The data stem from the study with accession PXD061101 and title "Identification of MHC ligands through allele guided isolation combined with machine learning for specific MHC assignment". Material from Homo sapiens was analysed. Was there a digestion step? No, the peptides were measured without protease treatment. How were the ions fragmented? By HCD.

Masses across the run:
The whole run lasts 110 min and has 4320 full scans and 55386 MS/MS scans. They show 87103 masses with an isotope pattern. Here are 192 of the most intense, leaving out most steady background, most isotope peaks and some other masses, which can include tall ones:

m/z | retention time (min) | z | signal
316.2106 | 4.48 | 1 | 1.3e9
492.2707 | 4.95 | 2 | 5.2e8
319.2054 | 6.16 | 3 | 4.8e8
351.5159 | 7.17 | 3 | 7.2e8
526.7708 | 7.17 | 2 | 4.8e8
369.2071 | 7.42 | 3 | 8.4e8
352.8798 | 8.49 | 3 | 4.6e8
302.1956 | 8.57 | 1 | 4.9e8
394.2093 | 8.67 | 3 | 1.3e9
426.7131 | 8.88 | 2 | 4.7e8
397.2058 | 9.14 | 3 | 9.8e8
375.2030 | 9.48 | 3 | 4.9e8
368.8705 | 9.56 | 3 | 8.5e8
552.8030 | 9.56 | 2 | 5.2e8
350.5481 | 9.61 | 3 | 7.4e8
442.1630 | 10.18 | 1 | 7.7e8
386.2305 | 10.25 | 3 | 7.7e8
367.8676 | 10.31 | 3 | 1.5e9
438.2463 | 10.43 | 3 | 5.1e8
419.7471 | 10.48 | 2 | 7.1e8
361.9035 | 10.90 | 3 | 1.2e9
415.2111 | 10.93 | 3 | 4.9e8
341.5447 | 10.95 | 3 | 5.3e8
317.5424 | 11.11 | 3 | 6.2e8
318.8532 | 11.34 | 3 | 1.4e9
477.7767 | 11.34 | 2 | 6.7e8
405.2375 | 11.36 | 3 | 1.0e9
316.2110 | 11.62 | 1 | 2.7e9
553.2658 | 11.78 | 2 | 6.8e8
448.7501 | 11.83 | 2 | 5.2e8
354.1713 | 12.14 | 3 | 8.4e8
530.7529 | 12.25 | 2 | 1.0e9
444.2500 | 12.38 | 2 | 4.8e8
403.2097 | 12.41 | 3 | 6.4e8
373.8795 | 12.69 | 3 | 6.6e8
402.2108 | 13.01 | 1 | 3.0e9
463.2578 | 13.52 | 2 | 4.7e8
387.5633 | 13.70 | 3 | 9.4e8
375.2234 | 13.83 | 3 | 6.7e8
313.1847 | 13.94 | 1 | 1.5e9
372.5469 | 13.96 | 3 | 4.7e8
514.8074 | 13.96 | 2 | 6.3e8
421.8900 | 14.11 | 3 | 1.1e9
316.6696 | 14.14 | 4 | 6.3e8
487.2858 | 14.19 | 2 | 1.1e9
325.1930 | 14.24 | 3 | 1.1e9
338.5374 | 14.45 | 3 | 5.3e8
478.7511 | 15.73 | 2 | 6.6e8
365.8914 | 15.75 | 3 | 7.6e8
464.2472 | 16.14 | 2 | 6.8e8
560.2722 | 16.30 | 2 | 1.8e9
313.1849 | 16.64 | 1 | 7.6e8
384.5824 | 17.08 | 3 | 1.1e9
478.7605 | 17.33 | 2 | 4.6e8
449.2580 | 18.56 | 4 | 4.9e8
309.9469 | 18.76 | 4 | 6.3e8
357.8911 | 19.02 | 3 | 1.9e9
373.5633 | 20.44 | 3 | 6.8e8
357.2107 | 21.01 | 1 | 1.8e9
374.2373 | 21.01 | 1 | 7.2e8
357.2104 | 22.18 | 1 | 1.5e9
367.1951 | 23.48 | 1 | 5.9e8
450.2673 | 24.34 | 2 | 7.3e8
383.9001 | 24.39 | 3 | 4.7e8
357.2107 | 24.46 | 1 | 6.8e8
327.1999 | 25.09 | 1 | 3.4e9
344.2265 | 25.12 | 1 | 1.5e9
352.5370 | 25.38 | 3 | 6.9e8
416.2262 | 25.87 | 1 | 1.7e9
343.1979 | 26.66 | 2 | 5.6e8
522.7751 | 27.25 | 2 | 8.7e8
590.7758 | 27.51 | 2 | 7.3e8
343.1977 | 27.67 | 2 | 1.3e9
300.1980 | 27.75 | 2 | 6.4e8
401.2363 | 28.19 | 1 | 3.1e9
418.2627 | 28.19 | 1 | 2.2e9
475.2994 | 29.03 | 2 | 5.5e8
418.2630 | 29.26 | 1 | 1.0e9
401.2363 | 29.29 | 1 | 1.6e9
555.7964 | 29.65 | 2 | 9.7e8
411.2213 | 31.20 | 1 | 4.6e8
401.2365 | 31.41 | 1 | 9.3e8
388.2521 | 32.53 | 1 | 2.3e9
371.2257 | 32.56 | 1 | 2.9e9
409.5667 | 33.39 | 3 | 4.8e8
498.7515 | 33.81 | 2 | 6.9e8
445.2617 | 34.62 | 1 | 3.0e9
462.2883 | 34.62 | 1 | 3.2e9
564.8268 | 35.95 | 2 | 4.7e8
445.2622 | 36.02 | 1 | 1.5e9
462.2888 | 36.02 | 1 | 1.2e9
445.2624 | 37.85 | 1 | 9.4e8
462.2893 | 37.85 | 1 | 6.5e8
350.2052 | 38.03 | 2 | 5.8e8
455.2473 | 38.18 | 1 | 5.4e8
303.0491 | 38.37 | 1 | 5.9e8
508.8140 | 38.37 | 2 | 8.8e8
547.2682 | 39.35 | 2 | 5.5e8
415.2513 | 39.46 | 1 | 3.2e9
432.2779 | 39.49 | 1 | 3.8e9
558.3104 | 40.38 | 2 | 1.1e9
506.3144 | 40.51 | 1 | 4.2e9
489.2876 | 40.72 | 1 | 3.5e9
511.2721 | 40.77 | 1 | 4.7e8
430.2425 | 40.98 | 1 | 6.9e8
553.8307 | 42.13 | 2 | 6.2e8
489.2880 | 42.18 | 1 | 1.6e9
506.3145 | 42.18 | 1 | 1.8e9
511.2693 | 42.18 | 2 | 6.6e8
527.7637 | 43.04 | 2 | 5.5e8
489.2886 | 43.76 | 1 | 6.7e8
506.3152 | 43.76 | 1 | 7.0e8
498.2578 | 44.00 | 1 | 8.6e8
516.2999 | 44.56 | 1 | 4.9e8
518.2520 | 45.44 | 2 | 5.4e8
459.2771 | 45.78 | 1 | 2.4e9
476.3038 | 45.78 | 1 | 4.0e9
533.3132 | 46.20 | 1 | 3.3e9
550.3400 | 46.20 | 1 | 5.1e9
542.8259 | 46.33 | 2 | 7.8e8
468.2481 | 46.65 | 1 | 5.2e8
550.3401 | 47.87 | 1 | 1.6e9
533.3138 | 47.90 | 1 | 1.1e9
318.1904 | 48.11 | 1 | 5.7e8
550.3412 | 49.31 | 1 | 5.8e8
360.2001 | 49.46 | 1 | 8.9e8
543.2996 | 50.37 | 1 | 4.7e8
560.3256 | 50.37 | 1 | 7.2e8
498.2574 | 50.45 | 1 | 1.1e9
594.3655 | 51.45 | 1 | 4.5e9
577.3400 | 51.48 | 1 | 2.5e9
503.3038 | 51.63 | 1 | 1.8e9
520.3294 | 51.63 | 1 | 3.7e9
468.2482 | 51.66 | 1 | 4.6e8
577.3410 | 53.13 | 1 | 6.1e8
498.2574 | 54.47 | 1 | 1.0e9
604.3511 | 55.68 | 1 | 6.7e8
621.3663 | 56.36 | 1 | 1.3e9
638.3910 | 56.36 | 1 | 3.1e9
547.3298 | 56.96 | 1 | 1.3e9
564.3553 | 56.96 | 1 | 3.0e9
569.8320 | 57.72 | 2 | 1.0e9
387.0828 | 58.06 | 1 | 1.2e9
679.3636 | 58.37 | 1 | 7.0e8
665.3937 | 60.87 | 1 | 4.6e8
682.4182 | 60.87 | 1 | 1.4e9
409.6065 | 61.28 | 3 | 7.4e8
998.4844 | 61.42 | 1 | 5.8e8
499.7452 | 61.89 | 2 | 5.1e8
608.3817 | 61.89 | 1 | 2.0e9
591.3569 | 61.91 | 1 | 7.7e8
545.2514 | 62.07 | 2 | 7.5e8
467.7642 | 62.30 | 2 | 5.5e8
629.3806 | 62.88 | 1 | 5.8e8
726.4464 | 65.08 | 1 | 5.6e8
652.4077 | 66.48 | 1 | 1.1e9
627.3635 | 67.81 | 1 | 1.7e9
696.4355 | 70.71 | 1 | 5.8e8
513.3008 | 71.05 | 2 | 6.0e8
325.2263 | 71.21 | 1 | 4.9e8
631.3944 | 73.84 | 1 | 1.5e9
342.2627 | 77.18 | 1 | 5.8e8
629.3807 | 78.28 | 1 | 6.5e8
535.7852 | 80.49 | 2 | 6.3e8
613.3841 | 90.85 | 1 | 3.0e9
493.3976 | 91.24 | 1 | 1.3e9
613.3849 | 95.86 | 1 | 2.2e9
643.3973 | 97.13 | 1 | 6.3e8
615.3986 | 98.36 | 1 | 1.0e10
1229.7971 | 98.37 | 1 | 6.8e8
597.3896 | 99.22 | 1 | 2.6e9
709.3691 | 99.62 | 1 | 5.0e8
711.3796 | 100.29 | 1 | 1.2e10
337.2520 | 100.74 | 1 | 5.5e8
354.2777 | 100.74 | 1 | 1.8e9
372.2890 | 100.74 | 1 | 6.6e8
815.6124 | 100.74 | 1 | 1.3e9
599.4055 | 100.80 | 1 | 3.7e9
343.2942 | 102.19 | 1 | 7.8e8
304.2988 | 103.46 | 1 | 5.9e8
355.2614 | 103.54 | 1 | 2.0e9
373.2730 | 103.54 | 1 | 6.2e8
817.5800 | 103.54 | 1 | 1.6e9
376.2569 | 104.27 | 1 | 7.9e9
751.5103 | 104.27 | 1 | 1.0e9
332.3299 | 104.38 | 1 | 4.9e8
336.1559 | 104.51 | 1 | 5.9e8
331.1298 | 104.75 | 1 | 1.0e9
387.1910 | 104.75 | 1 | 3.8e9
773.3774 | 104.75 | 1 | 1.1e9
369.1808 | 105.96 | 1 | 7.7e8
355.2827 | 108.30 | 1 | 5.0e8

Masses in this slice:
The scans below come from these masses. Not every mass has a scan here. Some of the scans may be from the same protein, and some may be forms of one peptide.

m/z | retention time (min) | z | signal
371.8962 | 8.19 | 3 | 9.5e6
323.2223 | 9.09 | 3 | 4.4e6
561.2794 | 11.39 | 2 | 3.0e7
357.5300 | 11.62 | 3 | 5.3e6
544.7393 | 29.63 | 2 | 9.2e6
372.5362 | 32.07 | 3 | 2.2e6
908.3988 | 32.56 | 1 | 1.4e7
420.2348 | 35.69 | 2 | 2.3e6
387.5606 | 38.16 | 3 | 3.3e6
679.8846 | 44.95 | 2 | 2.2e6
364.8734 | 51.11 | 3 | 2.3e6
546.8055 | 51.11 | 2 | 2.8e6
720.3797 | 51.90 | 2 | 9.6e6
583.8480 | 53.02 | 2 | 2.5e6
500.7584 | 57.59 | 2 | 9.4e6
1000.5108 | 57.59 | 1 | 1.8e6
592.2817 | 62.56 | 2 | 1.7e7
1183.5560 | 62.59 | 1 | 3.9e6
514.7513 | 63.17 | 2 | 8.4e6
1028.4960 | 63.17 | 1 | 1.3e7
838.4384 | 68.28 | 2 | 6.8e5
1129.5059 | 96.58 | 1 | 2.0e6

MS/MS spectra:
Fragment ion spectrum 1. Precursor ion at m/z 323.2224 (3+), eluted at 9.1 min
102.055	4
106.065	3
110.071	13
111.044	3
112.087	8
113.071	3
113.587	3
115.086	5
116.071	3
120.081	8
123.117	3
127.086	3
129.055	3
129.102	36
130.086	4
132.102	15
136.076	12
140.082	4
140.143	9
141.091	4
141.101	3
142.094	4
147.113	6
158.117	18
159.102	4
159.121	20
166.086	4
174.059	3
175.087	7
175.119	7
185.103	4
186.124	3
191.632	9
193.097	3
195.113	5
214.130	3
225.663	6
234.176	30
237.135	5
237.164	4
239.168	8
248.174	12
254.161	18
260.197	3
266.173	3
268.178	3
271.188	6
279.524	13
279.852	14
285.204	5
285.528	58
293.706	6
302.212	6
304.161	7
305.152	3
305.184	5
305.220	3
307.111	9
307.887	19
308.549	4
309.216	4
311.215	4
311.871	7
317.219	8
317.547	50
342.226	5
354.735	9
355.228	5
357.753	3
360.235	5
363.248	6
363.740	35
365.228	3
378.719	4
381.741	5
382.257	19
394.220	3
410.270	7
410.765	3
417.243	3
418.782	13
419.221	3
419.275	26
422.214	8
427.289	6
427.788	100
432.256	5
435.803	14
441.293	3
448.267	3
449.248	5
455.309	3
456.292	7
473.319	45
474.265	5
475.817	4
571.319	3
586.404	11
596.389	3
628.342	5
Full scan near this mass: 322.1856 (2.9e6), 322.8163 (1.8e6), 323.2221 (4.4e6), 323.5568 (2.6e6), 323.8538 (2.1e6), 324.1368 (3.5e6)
Peaks accounted for: 132.102 y1+ +L, 260.197 y2+ +K, 473.319 y4+ +GR, 237.164 y4++, 586.404 y5+ +L, 293.706 y5++, 357.753 y6++ +K, 435.803 y7++ +R, 254.161 b2+ +PR, 382.257 b3+ +K, 191.632 b3++, 248.174 b4++ +L, 354.735 b6++ +GR, 418.782 b7++ +K, 455.309 y4-H2O+, 456.292 y4-NH3+, 427.289 y7-NH3++, 237.135 b2-NH3+, 365.228 b3-NH3+, 239.168 b4-H2O++, 410.270 b7-NH3++, 317.219 prec-H2O+++, 317.547 prec-NH3+++, 342.226 internal GRK, 112.087 imm(R-NH3)
Sequence: PRKLGRKL, 99%
Source protein: Transforming acidic coiled-coil-containing protein 1 (TACC1, O75410)

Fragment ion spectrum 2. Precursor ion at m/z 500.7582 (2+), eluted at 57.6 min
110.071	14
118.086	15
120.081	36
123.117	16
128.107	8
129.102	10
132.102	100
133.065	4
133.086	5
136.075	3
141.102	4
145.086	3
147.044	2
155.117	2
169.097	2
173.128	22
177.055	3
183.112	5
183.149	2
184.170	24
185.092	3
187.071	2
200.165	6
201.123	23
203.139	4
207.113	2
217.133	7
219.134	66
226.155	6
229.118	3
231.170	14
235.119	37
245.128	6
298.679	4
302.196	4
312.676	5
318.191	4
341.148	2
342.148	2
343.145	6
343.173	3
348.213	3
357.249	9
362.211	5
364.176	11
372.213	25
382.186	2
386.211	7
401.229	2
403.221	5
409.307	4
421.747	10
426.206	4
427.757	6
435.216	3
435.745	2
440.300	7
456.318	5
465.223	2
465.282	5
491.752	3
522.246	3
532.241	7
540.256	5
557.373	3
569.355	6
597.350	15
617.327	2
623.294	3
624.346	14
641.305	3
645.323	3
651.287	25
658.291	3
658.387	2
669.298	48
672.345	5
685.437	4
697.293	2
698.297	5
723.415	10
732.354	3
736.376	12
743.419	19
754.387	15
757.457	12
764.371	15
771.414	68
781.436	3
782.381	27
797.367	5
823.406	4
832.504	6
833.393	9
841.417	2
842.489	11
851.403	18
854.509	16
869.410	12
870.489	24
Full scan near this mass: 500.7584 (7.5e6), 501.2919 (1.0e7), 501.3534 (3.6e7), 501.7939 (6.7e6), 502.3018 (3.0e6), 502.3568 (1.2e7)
Peaks accounted for: 132.102 y1+ +L, 219.134 y2+ +S, 235.119 b2+ +HP, 382.186 b3+ +F, 540.256 b5+ +TG, 669.298 b6+ +E, 782.381 b7+ +L, 869.410 b8+ +S, 201.123 y2-H2O+, 364.176 b3-H2O+, 465.223 b4-H2O+, 522.246 b5-H2O+, 651.287 b6-H2O+, 764.371 b7-H2O+, 851.403 b8-H2O+, 426.206 b8-H2O++, 641.305 a6+, 754.387 a7+, 841.417 a8+, 491.752 prec-H2O++, 187.071 internal GE, 532.241 internal PFTGE, 645.323 internal PFTGEL, 110.071 imm(H), 120.081 imm(F)
Sequence: HPFTGELSL, 99%
Source protein: Protocadherin-15 (PCDH15, Q96QU1)
Probable co-eluting peptide: FPVRDGVVL, 2+, precursor 501.29. Ions: 231.170 y2+, 245.128 b2+, 658.387 y6+, 672.345 b6+, 757.457 y7+, 771.414 b7+, 854.509 y8+

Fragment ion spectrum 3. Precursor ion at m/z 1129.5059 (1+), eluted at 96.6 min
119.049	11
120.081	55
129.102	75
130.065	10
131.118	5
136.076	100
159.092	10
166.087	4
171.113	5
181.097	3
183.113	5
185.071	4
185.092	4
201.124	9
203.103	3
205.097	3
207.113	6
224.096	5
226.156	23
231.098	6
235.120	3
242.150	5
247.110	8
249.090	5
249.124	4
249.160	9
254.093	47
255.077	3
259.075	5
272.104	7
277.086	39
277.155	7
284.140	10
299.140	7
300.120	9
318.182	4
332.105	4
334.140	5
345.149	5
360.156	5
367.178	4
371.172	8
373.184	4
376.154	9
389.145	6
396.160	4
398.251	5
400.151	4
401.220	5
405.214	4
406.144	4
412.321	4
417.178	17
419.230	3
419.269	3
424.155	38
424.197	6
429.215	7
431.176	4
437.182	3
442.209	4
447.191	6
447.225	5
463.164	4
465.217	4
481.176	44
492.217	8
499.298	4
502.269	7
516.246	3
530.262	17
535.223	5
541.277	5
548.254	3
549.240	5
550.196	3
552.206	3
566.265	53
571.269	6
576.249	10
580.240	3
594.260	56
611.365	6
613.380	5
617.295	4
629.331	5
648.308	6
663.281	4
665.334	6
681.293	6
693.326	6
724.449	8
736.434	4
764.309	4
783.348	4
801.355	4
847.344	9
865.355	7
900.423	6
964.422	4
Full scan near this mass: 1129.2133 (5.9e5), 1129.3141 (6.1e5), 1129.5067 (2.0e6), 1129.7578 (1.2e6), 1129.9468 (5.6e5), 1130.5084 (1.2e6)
Peaks accounted for: 166.087 y1+ +F, 594.260 y5+, 226.156 b2+ +KP, 964.422 b8+, 576.249 y5-H2O+, 900.423 b8-CH4SO+, 120.081 imm(F), 136.076 imm(Y)
Sequence: KPYM[Oxidation]APEMF, 25%; or another sequence or form, 75%
Source protein: Serine/threonine-protein kinase 32A (STK32A, Q8WU08), if the peptide is right

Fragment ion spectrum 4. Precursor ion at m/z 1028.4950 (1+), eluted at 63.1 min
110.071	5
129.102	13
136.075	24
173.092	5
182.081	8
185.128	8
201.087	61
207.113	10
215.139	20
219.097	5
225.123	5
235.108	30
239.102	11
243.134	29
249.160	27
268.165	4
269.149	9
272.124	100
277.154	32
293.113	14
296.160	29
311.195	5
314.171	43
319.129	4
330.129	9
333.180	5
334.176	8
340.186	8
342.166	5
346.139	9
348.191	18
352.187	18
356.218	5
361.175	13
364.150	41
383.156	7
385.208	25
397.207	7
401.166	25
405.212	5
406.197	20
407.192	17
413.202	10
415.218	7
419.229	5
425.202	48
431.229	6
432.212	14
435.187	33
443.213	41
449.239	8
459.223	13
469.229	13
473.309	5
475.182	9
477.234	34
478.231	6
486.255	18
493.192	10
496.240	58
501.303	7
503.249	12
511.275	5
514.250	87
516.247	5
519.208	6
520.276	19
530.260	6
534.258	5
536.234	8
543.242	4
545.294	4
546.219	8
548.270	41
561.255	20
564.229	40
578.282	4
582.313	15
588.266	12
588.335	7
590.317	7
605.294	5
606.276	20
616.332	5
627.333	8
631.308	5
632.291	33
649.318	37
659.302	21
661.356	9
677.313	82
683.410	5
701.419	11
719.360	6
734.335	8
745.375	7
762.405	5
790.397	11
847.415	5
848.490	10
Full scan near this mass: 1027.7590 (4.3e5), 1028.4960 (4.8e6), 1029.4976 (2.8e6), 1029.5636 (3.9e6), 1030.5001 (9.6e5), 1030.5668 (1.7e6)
Peaks accounted for: 182.081 y1+ +Y, 239.102 y2+ +G, 352.187 y3+ +L, 243.134 b2+ +EI, 314.171 b3+ +A, 443.213 b4+ +E, 514.250 b5+ +A, 677.313 b6+ +Y, 790.397 b7+ +L, 847.415 b8+ +G, 334.176 y3-H2O+, 425.202 b4-H2O+, 496.240 b5-H2O+, 659.302 b6-H2O+, 215.139 a2+, 415.218 a4+, 486.255 a5+, 649.318 a6+, 762.405 a7+, 272.124 internal AEA, 346.139 internal EAY-H2O, 348.191 internal AYL, 364.150 internal EAY, 385.208 internal IAEA, 405.212 internal AYLG, 435.187 internal AEAY, 477.234 internal EAYL, 136.075 imm(Y)
Sequence: EIAEAYLGY, 99%
Source protein: Heat shock 70 kDa protein 1A (HSPA1A, P0DMV8)

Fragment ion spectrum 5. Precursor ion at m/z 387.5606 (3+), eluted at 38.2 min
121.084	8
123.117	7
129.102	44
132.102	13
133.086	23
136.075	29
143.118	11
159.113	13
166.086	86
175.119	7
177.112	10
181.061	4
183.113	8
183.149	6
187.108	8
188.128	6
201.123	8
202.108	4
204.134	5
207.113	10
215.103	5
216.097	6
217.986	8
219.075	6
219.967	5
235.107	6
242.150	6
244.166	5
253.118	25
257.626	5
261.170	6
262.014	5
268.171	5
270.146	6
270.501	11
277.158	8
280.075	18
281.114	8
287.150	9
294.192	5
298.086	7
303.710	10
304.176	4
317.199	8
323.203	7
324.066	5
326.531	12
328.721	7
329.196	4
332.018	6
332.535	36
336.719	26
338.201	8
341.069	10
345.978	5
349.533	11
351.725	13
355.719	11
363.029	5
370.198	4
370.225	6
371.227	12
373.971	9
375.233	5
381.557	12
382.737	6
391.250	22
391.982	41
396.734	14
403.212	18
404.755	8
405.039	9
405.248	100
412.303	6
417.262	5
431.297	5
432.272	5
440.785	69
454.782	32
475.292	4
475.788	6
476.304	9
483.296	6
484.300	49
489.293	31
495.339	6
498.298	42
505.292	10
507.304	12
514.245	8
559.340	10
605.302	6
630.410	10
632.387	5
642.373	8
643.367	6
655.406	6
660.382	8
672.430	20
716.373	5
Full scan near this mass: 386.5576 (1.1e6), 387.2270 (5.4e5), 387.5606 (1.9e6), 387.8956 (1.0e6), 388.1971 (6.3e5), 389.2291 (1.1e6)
Peaks accounted for: 166.086 y1+ +F, 253.118 y2+ +S, 507.304 y8++, 304.176 b2+ +FR, 417.262 b3+ +L, 672.430 b5+ +VR, 336.719 b5++, 405.248 b6++ +H, 454.782 b7++ +V, 498.298 b8++ +S, 235.107 y2-H2O+, 287.150 b2-NH3+, 655.406 b5-NH3+, 396.734 b6-NH3++, 489.293 b8-H2O++, 381.557 prec-H2O+++
Sequence: FRLVRHVSF, 99%
Source protein: Eukaryotic translation initiation factor 2 subunit 3B (EIF2S3B, Q2VIR3)

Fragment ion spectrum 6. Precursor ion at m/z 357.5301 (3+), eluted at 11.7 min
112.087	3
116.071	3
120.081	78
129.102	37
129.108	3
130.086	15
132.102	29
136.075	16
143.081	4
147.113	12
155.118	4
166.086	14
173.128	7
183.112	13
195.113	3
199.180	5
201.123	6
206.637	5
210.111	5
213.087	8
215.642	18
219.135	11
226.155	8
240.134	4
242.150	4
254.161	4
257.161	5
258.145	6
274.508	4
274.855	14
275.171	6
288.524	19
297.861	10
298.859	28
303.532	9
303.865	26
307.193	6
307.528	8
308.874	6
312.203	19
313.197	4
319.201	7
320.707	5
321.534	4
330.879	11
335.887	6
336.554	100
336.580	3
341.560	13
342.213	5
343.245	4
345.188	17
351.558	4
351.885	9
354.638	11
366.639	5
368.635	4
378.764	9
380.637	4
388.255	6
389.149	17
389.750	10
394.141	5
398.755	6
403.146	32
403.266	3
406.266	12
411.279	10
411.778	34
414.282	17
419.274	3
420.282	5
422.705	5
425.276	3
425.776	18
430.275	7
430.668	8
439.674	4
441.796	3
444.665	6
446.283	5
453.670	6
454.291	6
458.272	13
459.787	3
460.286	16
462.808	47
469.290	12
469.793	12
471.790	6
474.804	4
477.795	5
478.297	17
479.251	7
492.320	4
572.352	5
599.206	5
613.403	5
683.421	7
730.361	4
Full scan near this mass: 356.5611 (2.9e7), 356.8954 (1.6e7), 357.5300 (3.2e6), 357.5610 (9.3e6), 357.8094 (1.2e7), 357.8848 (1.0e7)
Peaks accounted for: 147.113 y1+ +K, 183.112 y3++ +FA, 240.134 y4++ +N, 730.361 y6+ +NH, 422.705 y7++ +N, 479.251 y8++ +I, 129.102 y1-H2O+, 130.086 y1-NH3+, 201.123 y2-NH3+, 199.180 a2+, 120.081 imm(F)
Sequence: IINNHNFAK, 90%
Source protein: Caspase-8 (CASP8, Q14790)
Probable co-eluting peptide: STRIPKIQK, 3+, precursor 357.56. Ions: 275.171 y2+, 345.188 b3+, 388.255 y3+, 458.272 b4+, 613.403 y5+, 683.421 b6+

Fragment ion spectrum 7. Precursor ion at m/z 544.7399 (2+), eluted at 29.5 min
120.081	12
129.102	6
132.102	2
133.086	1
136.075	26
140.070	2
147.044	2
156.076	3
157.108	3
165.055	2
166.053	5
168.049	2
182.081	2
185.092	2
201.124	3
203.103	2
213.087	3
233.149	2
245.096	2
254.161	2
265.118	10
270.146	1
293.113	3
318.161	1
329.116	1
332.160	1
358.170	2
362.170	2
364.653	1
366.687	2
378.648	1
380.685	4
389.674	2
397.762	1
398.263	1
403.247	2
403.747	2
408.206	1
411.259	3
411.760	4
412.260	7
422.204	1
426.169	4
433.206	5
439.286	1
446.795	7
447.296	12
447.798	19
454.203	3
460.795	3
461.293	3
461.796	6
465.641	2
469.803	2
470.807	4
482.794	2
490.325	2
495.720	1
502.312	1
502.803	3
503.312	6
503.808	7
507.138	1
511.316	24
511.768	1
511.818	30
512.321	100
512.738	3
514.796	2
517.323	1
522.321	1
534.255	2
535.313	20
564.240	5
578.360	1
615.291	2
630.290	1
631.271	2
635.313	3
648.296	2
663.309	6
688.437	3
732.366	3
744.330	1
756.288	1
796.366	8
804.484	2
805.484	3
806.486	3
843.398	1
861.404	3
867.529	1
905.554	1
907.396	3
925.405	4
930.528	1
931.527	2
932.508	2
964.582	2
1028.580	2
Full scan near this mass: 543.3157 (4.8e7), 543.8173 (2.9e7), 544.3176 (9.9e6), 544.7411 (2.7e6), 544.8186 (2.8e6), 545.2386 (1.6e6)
Peaks accounted for: 182.081 y1+ +Y, 329.116 y2+ +M[Oxidation], 426.169 y3+ +P, 796.366 y6+ +DRV, 925.405 y7+ +E, 293.113 b2+ +YE, 564.240 b4+ +DR, 663.309 b5+ +V, 332.160 b5++, 380.685 b6++ +P, 907.396 b7+ +M[Oxidation], 454.203 b7++, 362.170 y3-CH4SO+, 732.366 y6-CH4SO+, 861.404 y7-CH4SO+, 843.398 b7-CH4SO+, 265.118 a2+, 635.313 a5+, 512.738 prec-CH4SO++, 136.075 imm(Y)
Sequence: YEDRVPM[Oxidation]Y, 99%
Source protein: Tight junction protein 1 (TJP1, Q07157)

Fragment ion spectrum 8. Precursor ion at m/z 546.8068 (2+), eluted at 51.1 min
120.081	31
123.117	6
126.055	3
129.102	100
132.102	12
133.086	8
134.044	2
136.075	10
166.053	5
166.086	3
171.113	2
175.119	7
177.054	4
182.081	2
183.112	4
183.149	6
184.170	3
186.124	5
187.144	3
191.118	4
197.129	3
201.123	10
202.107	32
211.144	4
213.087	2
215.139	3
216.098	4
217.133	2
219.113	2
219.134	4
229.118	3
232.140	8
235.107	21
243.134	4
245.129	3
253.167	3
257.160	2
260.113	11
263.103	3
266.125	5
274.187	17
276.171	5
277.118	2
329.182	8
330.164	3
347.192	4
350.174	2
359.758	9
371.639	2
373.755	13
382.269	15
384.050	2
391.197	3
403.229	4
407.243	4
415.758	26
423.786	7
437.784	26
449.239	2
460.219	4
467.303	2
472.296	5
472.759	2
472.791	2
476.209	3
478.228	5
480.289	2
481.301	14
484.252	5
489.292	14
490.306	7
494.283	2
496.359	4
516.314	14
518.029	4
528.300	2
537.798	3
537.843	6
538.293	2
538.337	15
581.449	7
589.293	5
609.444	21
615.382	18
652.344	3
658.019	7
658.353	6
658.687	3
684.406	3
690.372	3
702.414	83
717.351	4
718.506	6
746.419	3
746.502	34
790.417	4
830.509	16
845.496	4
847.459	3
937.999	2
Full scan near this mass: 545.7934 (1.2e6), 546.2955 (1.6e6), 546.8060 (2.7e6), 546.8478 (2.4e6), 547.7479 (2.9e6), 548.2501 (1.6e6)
Peaks accounted for: 175.119 y1+ +R, 274.187 y2+ +V, 403.229 y3+ +E, 516.314 y4+ +L, 615.382 y5+ +V, 702.414 y6+ +S, 830.509 y7+ +K, 415.758 y7++, 489.292 y8++ +F, 263.103 b2+ +DF, 391.197 b3+ +K, 478.228 b4+ +S, 257.160 y2-NH3+, 684.406 y6-H2O+, 407.243 y7-NH3++, 480.289 y8-H2O++, 460.219 b4-H2O+, 235.107 a2+, 537.798 prec-H2O++, 538.293 prec-NH3++, 120.081 imm(F)
Sequence: DFKSVLEVR, 99%
Source protein: Syntaxin-5 (STX5, Q13190)
Probable co-eluting peptide: LRLLIHQSL, 2+, precursor 546.85. Ions: 132.102 y1+, 219.134 y2+, 347.192 y3+, 484.252 y4+, 496.359 b4+, 609.444 b5+, 746.502 b6+

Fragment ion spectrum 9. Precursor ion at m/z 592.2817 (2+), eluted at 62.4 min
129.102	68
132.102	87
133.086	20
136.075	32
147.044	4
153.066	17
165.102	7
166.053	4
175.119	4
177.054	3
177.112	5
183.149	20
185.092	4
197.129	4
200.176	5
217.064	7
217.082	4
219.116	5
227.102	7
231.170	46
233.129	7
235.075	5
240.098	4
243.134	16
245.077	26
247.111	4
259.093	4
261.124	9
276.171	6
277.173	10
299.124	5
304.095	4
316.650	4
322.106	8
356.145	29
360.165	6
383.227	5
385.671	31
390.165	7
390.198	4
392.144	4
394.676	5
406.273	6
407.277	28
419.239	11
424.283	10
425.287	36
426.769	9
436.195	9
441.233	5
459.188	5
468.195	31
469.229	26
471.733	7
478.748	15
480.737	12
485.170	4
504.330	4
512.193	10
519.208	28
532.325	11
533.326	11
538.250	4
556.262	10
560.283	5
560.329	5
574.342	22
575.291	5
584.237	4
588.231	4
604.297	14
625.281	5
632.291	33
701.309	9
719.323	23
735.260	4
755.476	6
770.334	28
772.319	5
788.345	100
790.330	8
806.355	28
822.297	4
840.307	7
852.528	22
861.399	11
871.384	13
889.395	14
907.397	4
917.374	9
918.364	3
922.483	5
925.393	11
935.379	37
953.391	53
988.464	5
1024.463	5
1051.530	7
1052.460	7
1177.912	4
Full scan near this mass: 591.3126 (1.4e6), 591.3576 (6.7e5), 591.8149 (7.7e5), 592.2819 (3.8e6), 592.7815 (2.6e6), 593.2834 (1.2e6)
Peaks accounted for: 132.102 y1+ +L, 231.170 y2+ +V, 261.124 b2+ +YP, 390.165 b3+ +E, 519.208 b4+ +E, 632.291 b5+ +I, 719.323 b6+ +S, 806.355 b7+ +S, 953.391 b8+ +M[Oxidation], 1052.460 b9+ +V, 701.309 b6-H2O+, 788.345 b7-H2O+, 889.395 b8-CH4SO+, 935.379 b8-H2O+, 988.464 b9-CH4SO+, 233.129 a2+, 604.297 a5+, 925.393 a8+, 1024.463 a9+, 560.283 prec-CH4SO++, 304.095 internal SSM[Oxidation]-H2O, 322.106 internal SSM[Oxidation], 356.145 internal PEE, 469.229 internal PEEI, 556.262 internal PEEIS, 136.075 imm(Y)
Sequence: YPEEISSM[Oxidation]VL, 95%
Source protein: Heat shock 70 kDa protein 1A (HSPA1A, P0DMV8) (or a close relative)

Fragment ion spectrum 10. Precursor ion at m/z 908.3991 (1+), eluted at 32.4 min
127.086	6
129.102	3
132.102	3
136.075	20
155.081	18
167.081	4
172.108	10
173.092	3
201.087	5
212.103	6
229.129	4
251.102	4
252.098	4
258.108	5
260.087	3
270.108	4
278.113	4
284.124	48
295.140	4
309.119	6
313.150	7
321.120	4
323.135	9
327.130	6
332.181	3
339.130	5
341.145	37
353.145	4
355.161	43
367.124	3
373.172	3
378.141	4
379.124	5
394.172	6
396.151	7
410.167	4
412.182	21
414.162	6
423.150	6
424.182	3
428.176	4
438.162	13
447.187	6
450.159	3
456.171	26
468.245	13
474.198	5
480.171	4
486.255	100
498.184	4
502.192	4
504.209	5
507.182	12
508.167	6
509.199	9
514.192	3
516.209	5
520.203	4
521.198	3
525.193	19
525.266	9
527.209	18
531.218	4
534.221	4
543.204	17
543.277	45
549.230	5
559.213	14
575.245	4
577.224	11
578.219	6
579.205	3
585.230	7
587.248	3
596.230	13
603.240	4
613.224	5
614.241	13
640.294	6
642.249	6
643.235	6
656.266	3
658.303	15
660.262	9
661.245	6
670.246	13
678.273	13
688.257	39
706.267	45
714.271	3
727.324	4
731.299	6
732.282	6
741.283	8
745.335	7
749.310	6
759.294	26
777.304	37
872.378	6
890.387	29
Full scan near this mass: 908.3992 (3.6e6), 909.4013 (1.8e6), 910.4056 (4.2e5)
Peaks accounted for: 132.102 y1+ +L, 332.181 y3+ +EA, 486.255 y5+ +PG, 543.277 y6+ +G, 658.303 y7+ +D, 745.335 y8+ +S, 251.102 b2+ +YS, 423.150 b4+ +DG, 520.203 b5+ +P, 577.224 b6+ +G, 706.267 b7+ +E, 777.304 b8+ +A, 468.245 y5-H2O+, 525.266 y6-H2O+, 640.294 y7-H2O+, 727.324 y8-H2O+, 502.192 b5-H2O+, 559.213 b6-H2O+, 688.257 b7-H2O+, 759.294 b8-H2O+, 549.230 a6+, 678.273 a7+, 749.310 a8+, 890.387 prec-H2O+, 127.086 internal GP-CO, 155.081 internal GP, 173.092 internal EA-CO, 201.087 internal EA, 212.103 internal GPG, 258.108 internal GEA, 260.087 internal SDG, 270.108 internal DGP, 284.124 internal PGE, 327.130 internal DGPG, 341.145 internal GPGE, 355.161 internal PGEA, 136.075 imm(Y)
Sequence: YSDGPGEAL, 99%
Source protein: ATP-dependent RNA helicase DDX3X (DDX3X, O00571)

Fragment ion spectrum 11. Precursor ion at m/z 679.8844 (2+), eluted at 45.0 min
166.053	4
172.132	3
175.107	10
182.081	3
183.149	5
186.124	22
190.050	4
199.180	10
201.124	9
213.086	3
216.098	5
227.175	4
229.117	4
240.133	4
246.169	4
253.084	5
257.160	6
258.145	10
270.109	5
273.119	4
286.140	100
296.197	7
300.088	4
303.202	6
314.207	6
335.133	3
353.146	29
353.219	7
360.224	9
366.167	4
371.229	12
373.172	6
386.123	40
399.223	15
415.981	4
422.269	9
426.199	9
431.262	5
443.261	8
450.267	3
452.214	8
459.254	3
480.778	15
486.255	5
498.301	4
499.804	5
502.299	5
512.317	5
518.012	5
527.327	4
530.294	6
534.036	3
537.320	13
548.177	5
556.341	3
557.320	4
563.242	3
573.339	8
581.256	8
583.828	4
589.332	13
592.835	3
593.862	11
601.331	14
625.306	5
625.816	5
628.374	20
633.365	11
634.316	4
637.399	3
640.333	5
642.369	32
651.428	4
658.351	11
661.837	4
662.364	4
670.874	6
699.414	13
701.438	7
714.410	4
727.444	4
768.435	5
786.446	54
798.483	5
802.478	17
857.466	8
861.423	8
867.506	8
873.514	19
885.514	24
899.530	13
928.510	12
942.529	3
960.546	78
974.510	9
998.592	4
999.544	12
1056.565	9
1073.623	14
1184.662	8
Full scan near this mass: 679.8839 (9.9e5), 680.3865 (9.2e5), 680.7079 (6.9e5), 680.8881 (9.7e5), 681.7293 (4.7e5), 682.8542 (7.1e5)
Peaks accounted for: 175.107 y2+ +VG, 303.202 y3+ +K, 360.224 y4+ +G, 431.262 y5+ +A, 502.299 y6+ +A, 573.339 y7+ +A, 701.438 y8+ +K, 802.478 y9+ +T, 873.514 y10+ +A, 960.546 y11+ +S, 480.778 y11++, 1073.623 y12+ +I, 537.320 y12++, 593.862 y13++ +L, 286.140 b3+ +GDL, 399.223 b4+ +I, 486.255 b5+ +S, 857.466 b9+, 928.510 b10+ +A, 999.544 b11+ +A, 1056.565 b12+ +G, 1184.662 b13+ +K, 592.835 b13++, 642.369 b14++ +V, 942.529 y11-H2O+, 640.333 b7-H2O+, 768.435 b8-H2O+, 583.828 b13-H2O++, 633.365 b14-H2O++, 258.145 a3+, 371.229 a4+, 670.874 prec-H2O++, 186.124 internal GK, 199.180 internal LI-CO, 201.124 internal IS, 227.175 internal LI, 229.117 internal DL, 257.160 internal AGK, 296.197 internal LIS-H2O, 314.207 internal LIS
Sequence: GDLISATKAAAGKVG, 99%
Source protein: Talin-1 (TLN1, Q9Y490)

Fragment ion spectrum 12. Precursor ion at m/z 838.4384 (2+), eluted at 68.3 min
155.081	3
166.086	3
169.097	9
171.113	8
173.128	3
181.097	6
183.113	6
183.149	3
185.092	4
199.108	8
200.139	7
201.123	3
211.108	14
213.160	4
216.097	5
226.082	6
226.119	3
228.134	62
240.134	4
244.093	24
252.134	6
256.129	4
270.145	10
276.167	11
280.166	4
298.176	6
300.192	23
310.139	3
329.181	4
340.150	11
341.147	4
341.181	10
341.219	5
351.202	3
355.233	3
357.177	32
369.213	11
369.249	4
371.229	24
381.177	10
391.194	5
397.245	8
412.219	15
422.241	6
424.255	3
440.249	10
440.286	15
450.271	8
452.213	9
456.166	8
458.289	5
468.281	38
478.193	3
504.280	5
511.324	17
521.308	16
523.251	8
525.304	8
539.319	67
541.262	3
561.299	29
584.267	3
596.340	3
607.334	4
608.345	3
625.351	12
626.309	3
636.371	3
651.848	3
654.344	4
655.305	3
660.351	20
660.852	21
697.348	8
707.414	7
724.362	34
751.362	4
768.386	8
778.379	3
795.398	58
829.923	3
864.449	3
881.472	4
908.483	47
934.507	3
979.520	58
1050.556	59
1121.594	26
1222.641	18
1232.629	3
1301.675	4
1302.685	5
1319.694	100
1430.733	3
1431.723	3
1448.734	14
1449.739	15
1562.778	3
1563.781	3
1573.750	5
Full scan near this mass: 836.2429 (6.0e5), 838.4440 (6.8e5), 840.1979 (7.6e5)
Peaks accounted for: 276.167 y2+ +RT, 391.194 y3+ +D, 504.280 y4+ +L, 561.299 y5+ +G, 724.362 y6+ +Y, 795.398 y7+ +A, 908.483 y8+ +I, 979.520 y9+ +A, 1050.556 y10+ +A, 1121.594 y11+ +A, 1222.641 y12+ +T, 1319.694 y13+ +P, 660.351 y13++, 1448.734 y14+ +E, 1562.778 y15+ +N, 228.134 b2+ +IN, 357.177 b3+ +E, 626.309 b6+ +PTA, 697.348 b7+ +A, 768.386 b8+ +A, 881.472 b9+ +I, 778.379 y7-NH3+, 1301.675 y13-H2O+, 1430.733 y14-H2O+, 211.108 b2-NH3+, 340.150 b3-NH3+, 751.362 b8-NH3+, 864.449 b9-NH3+, 934.507 b10-H2O+, 200.139 a2+, 329.181 a3+, 829.923 prec-NH3++, 171.113 internal GL, 181.097 internal PT-H2O, 199.108 internal PT, 216.097 internal NE-CO, 226.082 internal NE-H2O, 244.093 internal NE, 252.134 internal PTA-H2O, 270.145 internal PTA, 341.147 internal NEP, 341.181 internal PTAA, 412.219 internal PTAAA, 525.304 internal PTAAAI, 660.852 y13++ iso1, 1302.685 y13-H2O+ iso1, 1449.739 y14+ iso1, 1563.781 y15+ iso1
Sequence: INEPTAAAIAYGLDRT, 99%
Source protein: Heat shock 70 kDa protein 1A (HSPA1A, P0DMV8)

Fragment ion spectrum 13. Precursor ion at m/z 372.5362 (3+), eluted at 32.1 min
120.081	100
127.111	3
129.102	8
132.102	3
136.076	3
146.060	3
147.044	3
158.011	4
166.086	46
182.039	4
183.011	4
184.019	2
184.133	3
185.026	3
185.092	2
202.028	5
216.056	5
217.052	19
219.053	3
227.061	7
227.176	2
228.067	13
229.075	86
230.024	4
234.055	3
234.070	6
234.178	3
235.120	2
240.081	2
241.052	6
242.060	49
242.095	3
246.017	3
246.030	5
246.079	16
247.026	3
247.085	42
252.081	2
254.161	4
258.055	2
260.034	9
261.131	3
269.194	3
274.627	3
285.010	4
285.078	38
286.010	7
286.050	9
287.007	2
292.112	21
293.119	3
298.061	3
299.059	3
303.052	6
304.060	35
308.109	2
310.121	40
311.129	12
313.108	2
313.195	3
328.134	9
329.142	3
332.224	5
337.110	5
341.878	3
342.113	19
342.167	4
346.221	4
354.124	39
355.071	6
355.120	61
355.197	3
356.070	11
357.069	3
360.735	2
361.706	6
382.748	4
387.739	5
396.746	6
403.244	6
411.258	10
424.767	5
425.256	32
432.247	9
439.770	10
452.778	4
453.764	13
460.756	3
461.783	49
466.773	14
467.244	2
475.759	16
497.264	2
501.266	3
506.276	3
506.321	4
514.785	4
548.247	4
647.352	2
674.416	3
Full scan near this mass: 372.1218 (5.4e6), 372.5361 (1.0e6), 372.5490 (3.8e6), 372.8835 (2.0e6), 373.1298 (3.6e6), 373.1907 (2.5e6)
Peaks accounted for: 166.086 y1+ +F, 647.352 y5+, 514.785 y8++ +PRQ, 185.092 b2+ +SP, 361.706 b6++, 475.759 b8++ +LD, 506.276 y8-NH3++, 467.244 b8-NH3++, 313.195 a3+, 120.081 imm(F)
Sequence: SPRQPRLDF, 95%
Source protein: Transcription factor E2F7 (E2F7, Q96AV8)

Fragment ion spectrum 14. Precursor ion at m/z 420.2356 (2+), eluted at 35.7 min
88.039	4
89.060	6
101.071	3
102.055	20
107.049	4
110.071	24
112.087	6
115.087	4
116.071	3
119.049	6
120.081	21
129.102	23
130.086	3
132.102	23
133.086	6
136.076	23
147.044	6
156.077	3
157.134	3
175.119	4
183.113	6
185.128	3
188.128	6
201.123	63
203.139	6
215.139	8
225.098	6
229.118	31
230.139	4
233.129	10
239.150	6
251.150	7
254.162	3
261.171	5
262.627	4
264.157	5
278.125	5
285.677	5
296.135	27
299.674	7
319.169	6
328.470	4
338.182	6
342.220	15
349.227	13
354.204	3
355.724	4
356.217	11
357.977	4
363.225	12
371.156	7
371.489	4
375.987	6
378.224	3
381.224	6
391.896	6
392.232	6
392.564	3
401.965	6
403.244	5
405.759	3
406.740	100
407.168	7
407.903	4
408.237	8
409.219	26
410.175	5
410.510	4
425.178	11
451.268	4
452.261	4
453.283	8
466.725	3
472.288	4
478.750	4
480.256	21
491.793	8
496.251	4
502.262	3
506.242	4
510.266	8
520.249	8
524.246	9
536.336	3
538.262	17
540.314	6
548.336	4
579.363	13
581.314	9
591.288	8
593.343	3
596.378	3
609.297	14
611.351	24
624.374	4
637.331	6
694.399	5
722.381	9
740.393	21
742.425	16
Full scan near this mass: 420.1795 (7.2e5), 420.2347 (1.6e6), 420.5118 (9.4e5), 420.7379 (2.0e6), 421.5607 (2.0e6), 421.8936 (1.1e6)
Peaks accounted for: 132.102 y1+ +L, 203.139 y2+ +A, 453.283 y4+ +HL, 540.314 y5+ +S, 611.351 y6+ +A, 740.393 y7+ +E, 229.118 b2+ +VE, 524.246 b5+ +ASH, 262.627 b5++, 637.331 b6+ +L, 319.169 b6++, 185.128 y2-H2O+, 593.343 y6-H2O+, 722.381 y7-H2O+, 201.123 a2+, 496.251 a5+, 278.125 internal ASH-H2O, 296.135 internal ASH, 338.182 internal SHL, 409.219 internal ASHL, 425.178 internal EASH, 102.055 imm(E), 110.071 imm(H)
Sequence: VEASHLAL, 99%
Source protein: TNF receptor-associated factor 1 (TRAF1, Q13077)

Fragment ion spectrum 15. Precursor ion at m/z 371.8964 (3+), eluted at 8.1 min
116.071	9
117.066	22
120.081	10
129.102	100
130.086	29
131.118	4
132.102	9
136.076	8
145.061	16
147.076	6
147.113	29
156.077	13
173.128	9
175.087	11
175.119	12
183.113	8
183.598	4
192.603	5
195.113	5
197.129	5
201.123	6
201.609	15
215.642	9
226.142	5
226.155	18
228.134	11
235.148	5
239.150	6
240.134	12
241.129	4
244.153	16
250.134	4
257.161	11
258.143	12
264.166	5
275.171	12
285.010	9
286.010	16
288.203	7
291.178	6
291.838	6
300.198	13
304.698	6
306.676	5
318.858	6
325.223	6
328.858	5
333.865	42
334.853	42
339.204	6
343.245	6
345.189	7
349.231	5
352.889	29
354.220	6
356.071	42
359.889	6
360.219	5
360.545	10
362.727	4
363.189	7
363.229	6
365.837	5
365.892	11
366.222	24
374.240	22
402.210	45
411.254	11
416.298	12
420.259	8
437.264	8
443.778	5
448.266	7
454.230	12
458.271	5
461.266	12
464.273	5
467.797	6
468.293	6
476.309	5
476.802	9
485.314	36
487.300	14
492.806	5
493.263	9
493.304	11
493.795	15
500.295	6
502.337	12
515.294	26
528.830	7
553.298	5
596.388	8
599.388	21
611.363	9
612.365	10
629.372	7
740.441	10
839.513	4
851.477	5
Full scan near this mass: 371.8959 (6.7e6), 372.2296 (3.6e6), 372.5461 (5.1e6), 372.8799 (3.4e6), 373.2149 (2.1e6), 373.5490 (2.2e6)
Peaks accounted for: 147.113 y1+ +K, 275.171 y2+ +Q, 374.240 y3+ +V, 502.337 y4+ +K, 599.388 y5+ +P, 300.198 y5++, 485.314 y8++ +TRI, 528.830 y9++ +S, 352.889 y9+++, 145.061 b2+ +GS, 402.210 b4+ +TR, 201.609 b4++, 515.294 b5+ +I, 306.676 b6++ +P, 740.441 b7+ +K, 839.513 b8+ +V, 420.259 b8++, 129.102 y1-H2O+, 130.086 y1-NH3+, 257.161 y2-H2O+, 258.143 y2-NH3+, 476.309 y8-H2O++, 476.802 y8-NH3++, 192.603 b4-H2O++, 411.254 b8-H2O++, 117.066 a2+, 487.300 a5+, 365.892 prec-H2O+++, 366.222 prec-NH3+++, 325.223 internal PKV, 345.189 internal STR, 458.271 internal STRI, 468.293 internal TRIP
Sequence: GSTRIPKVQK, 99%
Source protein: Heat shock 70 kDa protein 1A (HSPA1A, P0DMV8) (or a close relative)

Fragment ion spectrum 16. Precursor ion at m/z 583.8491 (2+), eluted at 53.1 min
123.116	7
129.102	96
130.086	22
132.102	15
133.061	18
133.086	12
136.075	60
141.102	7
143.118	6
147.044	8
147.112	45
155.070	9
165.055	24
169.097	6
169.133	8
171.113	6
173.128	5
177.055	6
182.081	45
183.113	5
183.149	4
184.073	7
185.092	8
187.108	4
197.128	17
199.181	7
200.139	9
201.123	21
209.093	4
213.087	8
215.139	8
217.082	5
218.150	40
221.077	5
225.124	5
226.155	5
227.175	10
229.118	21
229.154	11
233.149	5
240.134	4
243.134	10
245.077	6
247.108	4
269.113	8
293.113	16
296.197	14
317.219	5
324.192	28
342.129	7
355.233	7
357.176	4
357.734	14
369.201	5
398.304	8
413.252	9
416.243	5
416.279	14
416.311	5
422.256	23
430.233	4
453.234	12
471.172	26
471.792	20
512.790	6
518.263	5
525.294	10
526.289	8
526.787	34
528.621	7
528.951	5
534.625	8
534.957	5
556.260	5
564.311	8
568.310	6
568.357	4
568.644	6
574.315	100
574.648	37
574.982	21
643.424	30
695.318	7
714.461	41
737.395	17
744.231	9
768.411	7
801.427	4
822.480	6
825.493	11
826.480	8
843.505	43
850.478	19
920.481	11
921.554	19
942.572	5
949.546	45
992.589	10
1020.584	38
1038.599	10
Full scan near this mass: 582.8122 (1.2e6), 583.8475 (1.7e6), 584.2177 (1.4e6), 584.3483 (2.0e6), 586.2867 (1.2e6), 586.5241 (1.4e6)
Peaks accounted for: 147.112 y1+ +K, 218.150 y2+ +A, 317.219 y3+ +V, 643.424 y6+ +GRL, 714.461 y7+ +A, 357.734 y7++, 843.505 y8+ +E, 422.256 y8++, 942.572 y9+ +V, 471.792 y9++, 225.124 b2+ +[Gln->pyro-Glu]-QL, 324.192 b3+ +V, 453.234 b4+ +E, 737.395 b7+ +AGR, 369.201 b7++, 850.478 b8+ +L, 949.546 b9+ +V, 1020.584 b10+ +A, 129.102 y1-H2O+, 130.086 y1-NH3+, 200.139 y2-H2O+, 201.123 y2-NH3+, 825.493 y8-H2O+, 826.480 y8-NH3+, 413.252 y8-H2O++, 197.128 a2+, 296.197 a3+, 822.480 a8+, 921.554 a9+, 992.589 a10+, 357.176 internal VEAG
Sequence: [Gln->pyro-Glu]-QLVEAGRLVAK, 99%
Source protein: Talin-1 (TLN1, Q9Y490)

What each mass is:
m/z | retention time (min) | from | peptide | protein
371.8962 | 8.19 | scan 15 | GSTRIPKVQK | HSPA1A (or a close relative)
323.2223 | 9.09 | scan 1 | PRKLGRKL | TACC1
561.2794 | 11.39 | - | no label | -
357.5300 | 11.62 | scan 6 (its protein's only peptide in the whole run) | IINNHNFAK | CASP8 (rests on one peptide)
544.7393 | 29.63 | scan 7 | YEDRVPM[Oxidation]Y | TJP1
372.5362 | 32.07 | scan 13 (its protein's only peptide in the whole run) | SPRQPRLDF | E2F7 (rests on one peptide)
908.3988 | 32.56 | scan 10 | YSDGPGEAL | DDX3X
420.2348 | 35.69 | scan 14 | VEASHLAL | TRAF1
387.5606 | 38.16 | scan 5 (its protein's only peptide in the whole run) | FRLVRHVSF | EIF2S3B (rests on one peptide)
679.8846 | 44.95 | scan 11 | GDLISATKAAAGKVG | TLN1
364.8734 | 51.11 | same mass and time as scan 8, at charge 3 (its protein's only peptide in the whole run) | DFKSVLEVR | STX5 (rests on one peptide)
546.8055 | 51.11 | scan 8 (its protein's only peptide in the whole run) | DFKSVLEVR | STX5 (rests on one peptide)
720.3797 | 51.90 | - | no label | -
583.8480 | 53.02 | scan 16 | [Gln->pyro-Glu]-QLVEAGRLVAK | TLN1
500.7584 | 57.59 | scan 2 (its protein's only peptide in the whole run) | HPFTGELSL | PCDH15 (rests on one peptide)
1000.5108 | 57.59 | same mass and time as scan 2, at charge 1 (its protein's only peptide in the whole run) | HPFTGELSL | PCDH15 (rests on one peptide)
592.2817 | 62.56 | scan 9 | YPEEISSM[Oxidation]VL | HSPA1A (or a close relative)
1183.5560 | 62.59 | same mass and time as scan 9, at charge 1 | YPEEISSM[Oxidation]VL | HSPA1A (or a close relative)
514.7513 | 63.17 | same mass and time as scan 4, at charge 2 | EIAEAYLGY | HSPA1A
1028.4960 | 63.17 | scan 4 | EIAEAYLGY | HSPA1A
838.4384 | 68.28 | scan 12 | INEPTAAAIAYGLDRT | HSPA1A
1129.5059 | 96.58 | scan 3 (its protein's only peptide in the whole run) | KPYM[Oxidation]APEMF (only a guess) | STK32A, if the peptide is right (rests on one peptide)

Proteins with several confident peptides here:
- Scans 4, 9, 12 and 15: 4 peptides of Heat shock 70 kDa protein 1A (HSPA1A, P0DMV8). These scans cover residues 115-124, 129-137, 173-188 and 339-348 of its 641 residues. 2 of the peptides could also come from a close relative.
- Scans 11 and 16: 2 peptides of Talin-1 (TLN1, Q9Y490). These scans cover residues 735-745 and 2092-2106 of its 2541 residues.